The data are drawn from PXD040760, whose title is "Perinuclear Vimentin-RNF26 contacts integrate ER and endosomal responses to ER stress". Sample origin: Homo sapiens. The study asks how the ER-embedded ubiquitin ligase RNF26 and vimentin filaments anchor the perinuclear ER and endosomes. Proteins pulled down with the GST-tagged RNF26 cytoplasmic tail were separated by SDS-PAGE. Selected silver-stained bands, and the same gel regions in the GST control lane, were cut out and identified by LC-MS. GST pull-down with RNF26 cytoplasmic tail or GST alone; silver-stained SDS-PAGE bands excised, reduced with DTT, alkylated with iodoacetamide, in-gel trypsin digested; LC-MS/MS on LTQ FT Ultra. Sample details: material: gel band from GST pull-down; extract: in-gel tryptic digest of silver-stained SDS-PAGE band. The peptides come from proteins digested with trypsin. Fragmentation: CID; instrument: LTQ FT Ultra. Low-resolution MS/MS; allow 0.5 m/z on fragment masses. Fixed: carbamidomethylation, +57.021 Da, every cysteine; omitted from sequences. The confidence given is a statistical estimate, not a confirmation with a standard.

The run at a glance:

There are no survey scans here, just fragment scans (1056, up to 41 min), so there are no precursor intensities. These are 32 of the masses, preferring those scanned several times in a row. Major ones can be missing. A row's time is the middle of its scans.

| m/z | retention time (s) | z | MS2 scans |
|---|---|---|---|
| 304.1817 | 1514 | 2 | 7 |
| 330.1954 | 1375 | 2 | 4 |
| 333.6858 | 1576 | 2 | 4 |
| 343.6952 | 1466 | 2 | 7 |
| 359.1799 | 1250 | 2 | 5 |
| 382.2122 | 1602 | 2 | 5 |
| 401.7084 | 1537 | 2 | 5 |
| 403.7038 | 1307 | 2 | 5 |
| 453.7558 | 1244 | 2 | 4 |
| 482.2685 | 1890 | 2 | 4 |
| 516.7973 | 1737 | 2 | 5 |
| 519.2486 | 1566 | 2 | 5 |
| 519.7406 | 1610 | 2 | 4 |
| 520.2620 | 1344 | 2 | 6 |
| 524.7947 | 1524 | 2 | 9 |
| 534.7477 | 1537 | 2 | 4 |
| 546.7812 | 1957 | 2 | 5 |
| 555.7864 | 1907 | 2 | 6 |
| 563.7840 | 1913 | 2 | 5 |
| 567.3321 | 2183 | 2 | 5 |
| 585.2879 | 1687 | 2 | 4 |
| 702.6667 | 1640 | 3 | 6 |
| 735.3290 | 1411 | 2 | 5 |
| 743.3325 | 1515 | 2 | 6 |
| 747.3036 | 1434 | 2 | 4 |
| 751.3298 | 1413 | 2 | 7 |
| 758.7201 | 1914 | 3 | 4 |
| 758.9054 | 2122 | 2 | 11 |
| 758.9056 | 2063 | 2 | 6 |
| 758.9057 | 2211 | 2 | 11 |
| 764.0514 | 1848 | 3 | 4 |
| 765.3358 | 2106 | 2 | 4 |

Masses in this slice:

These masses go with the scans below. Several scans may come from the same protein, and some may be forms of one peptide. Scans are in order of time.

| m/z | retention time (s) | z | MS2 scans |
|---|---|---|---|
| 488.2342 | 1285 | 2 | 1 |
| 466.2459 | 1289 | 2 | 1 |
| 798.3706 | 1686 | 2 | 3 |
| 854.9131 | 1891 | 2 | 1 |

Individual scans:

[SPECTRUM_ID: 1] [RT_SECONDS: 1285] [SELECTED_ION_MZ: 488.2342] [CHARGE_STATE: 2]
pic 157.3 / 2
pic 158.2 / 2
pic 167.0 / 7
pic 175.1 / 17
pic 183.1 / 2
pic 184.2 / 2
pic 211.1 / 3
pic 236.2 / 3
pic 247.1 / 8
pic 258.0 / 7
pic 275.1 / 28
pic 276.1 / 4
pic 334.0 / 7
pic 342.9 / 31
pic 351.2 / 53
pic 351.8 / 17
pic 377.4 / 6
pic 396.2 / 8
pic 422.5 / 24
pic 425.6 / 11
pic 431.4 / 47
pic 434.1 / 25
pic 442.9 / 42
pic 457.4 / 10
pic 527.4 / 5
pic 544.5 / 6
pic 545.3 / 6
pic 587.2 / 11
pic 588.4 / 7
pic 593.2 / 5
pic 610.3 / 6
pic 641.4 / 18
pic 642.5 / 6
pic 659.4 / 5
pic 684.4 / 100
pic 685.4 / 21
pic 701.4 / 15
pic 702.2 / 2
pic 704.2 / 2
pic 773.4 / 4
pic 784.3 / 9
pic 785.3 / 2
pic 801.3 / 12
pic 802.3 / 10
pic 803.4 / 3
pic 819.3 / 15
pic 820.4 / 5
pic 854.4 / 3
Assignments: nothing assigned
Peptide call: unknown

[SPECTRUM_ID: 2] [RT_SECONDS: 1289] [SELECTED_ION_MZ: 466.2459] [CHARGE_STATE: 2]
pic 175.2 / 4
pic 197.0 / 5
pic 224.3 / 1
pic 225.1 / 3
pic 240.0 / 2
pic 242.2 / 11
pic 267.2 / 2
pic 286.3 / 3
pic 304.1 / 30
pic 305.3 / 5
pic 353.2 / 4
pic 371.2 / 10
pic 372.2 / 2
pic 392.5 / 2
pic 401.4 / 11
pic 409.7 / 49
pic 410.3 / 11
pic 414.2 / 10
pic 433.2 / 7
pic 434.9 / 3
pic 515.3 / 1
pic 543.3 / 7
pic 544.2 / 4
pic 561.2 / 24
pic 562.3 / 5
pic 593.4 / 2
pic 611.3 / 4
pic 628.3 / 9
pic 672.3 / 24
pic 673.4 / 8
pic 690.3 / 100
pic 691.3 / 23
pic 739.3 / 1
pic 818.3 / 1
Assignments:
* 175.2 = y_1
* 304.1 = y_2
* 433.2 = y_3
* 561.2 = y_4
* 690.3 = y_5
* 409.7 = y_6²⁺
* 242.2 = b_2
* 371.2 = b_3
* 628.3 = b_5
* 543.3 = y_4-H2O
* 672.3 = y_5-H2O
* 225.1 = b_2-NH3
* 353.2 = b_3-H2O
* 611.3 = b_5-NH3
* 739.3 = b_6-H2O
* 372.2 = b_3 13C
* 562.3 = y_4 13C
* 673.4 = y_5-H2O 13C
* 691.3 = y_5 13C
Peptide call: LKEQEER - 99%
Protein: E3 ubiquitin-protein ligase RNF26 (RNF26, Q9BY78)

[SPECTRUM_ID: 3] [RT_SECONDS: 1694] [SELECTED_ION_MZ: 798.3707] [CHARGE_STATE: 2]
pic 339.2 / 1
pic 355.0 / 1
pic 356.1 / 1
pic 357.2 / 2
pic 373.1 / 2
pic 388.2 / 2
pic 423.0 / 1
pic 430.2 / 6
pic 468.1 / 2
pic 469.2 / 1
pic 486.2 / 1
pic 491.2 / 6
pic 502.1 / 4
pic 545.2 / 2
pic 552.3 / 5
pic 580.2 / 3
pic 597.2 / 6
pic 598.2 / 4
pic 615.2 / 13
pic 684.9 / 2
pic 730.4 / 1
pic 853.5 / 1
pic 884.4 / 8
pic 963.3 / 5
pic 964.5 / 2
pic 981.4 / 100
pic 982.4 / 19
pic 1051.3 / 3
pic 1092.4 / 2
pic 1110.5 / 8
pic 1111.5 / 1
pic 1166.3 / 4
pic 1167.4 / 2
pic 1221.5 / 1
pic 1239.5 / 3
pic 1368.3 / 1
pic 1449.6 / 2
Assignments:
* 430.2 = y_3
* 545.2 = y_4
* 884.4 = y_8
* 981.4 = y_9
* 491.2 = y_9²⁺
* 1110.5 = y_10
* 1239.5 = y_11
* 486.2 = b_4
* 615.2 = b_5
* 1051.3 = b_10
* 1166.3 = b_11
* 1449.6 = b_13
* 963.3 = y_9-H2O
* 1092.4 = y_10-H2O
* 1221.5 = y_11-H2O
* 468.1 = b_4-H2O
* 597.2 = b_5-H2O
* 982.4 = y_9 13C
* 1111.5 = y_10 13C
* 1167.4 = b_11 13C
Peptide call: LNEEEPPGGQDPWK - 99%
Protein: E3 ubiquitin-protein ligase RNF26 (RNF26, Q9BY78)

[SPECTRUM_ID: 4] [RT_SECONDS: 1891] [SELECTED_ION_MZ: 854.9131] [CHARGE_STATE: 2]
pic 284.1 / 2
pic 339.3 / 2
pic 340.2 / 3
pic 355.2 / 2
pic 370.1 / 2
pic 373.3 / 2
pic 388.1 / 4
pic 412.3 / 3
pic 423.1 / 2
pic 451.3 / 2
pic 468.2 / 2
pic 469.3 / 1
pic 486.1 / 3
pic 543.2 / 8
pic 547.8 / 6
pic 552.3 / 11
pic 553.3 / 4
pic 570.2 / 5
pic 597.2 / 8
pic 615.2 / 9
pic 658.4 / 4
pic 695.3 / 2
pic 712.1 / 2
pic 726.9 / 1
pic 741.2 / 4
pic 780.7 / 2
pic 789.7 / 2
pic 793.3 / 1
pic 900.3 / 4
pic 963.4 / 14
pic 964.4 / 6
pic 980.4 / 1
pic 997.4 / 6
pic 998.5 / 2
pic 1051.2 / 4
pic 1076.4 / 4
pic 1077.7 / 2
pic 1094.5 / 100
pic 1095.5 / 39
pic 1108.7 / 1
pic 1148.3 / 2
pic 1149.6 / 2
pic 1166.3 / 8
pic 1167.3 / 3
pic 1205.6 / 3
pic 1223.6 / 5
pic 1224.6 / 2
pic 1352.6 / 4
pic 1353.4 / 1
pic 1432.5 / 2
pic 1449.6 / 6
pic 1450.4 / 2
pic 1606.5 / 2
Relative to scan 3, the neutral mass is about 113.08 Da heavier. Shared peaks include that scan's b_4, b_5, b_10, b_11 and b_13. Shifted by that mass, divided by the ion's charge: scan 3's y_3 to 543.2 (y_4 here), y_4 to 658.4 (y_5 here), y_8 to 997.4 (y_9 here), y_9 to 1094.5 (y_10 here), y_9²⁺ to 547.8 (y_10²⁺ here).
Assignments:
* 543.2 = y_4
* 658.4 = y_5
* 900.3 = y_8
* 997.4 = y_9
* 1094.5 = y_10
* 547.8 = y_10²⁺
* 1223.6 = y_11
* 1352.6 = y_12
* 741.2 = y_13²⁺
* 486.1 = b_4
* 615.2 = b_5
* 1051.2 = b_10
* 1166.3 = b_11
* 1449.6 = b_13
* 1076.4 = y_10-H2O
* 1205.6 = y_11-H2O
* 340.2 = b_3-NH3
* 597.2 = b_5-H2O
* 998.5 = y_9 13C
* 1095.5 = y_10 13C
* 1167.3 = b_11 13C
* 1224.6 = y_11 13C
* 1353.4 = y_12 13C
Peptide call: LNEEEPPGGQDPWKL - 99%
Protein: E3 ubiquitin-protein ligase RNF26 (RNF26, Q9BY78)

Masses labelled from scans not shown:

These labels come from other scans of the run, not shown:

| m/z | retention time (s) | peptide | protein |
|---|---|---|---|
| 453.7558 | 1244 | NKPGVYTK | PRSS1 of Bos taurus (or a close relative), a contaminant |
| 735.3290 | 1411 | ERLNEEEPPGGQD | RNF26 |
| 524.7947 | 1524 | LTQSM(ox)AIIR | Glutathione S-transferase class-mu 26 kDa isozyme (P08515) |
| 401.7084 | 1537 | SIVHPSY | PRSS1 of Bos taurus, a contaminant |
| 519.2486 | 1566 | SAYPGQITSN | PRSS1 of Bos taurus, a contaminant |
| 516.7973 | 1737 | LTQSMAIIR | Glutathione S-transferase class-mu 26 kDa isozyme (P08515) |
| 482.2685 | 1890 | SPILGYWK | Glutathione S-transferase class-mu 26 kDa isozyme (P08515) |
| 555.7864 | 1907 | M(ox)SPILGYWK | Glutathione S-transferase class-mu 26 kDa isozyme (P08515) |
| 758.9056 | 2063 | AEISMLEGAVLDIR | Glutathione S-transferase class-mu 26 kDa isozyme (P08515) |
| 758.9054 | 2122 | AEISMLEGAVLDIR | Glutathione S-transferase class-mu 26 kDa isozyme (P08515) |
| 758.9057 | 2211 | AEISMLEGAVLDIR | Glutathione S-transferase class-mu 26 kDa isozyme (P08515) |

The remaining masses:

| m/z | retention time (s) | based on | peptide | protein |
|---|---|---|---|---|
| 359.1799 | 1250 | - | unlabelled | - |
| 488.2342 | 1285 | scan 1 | unlabelled | - |
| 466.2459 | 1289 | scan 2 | LKEQEER | RNF26 |
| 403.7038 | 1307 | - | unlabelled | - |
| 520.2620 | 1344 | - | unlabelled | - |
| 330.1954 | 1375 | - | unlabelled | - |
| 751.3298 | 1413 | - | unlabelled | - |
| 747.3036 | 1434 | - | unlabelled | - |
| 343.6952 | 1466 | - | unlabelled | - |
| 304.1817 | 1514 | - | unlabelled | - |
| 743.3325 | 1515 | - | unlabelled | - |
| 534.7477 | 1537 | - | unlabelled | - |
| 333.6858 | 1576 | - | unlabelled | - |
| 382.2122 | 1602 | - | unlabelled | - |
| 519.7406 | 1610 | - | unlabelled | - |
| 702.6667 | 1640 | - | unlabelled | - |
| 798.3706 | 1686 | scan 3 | LNEEEPPGGQDPWK | RNF26 |
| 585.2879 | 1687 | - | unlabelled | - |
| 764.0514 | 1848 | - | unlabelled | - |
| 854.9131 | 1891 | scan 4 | LNEEEPPGGQDPWKL | RNF26 |
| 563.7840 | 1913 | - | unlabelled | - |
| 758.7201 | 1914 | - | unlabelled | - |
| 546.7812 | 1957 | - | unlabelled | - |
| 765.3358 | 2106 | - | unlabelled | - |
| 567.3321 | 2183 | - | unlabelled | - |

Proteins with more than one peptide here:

- Scans 2, 3 and 4: 3 peptides of E3 ubiquitin-protein ligase RNF26 (RNF26, Q9BY78). These scans cover residues 356-377 of its 433 residues.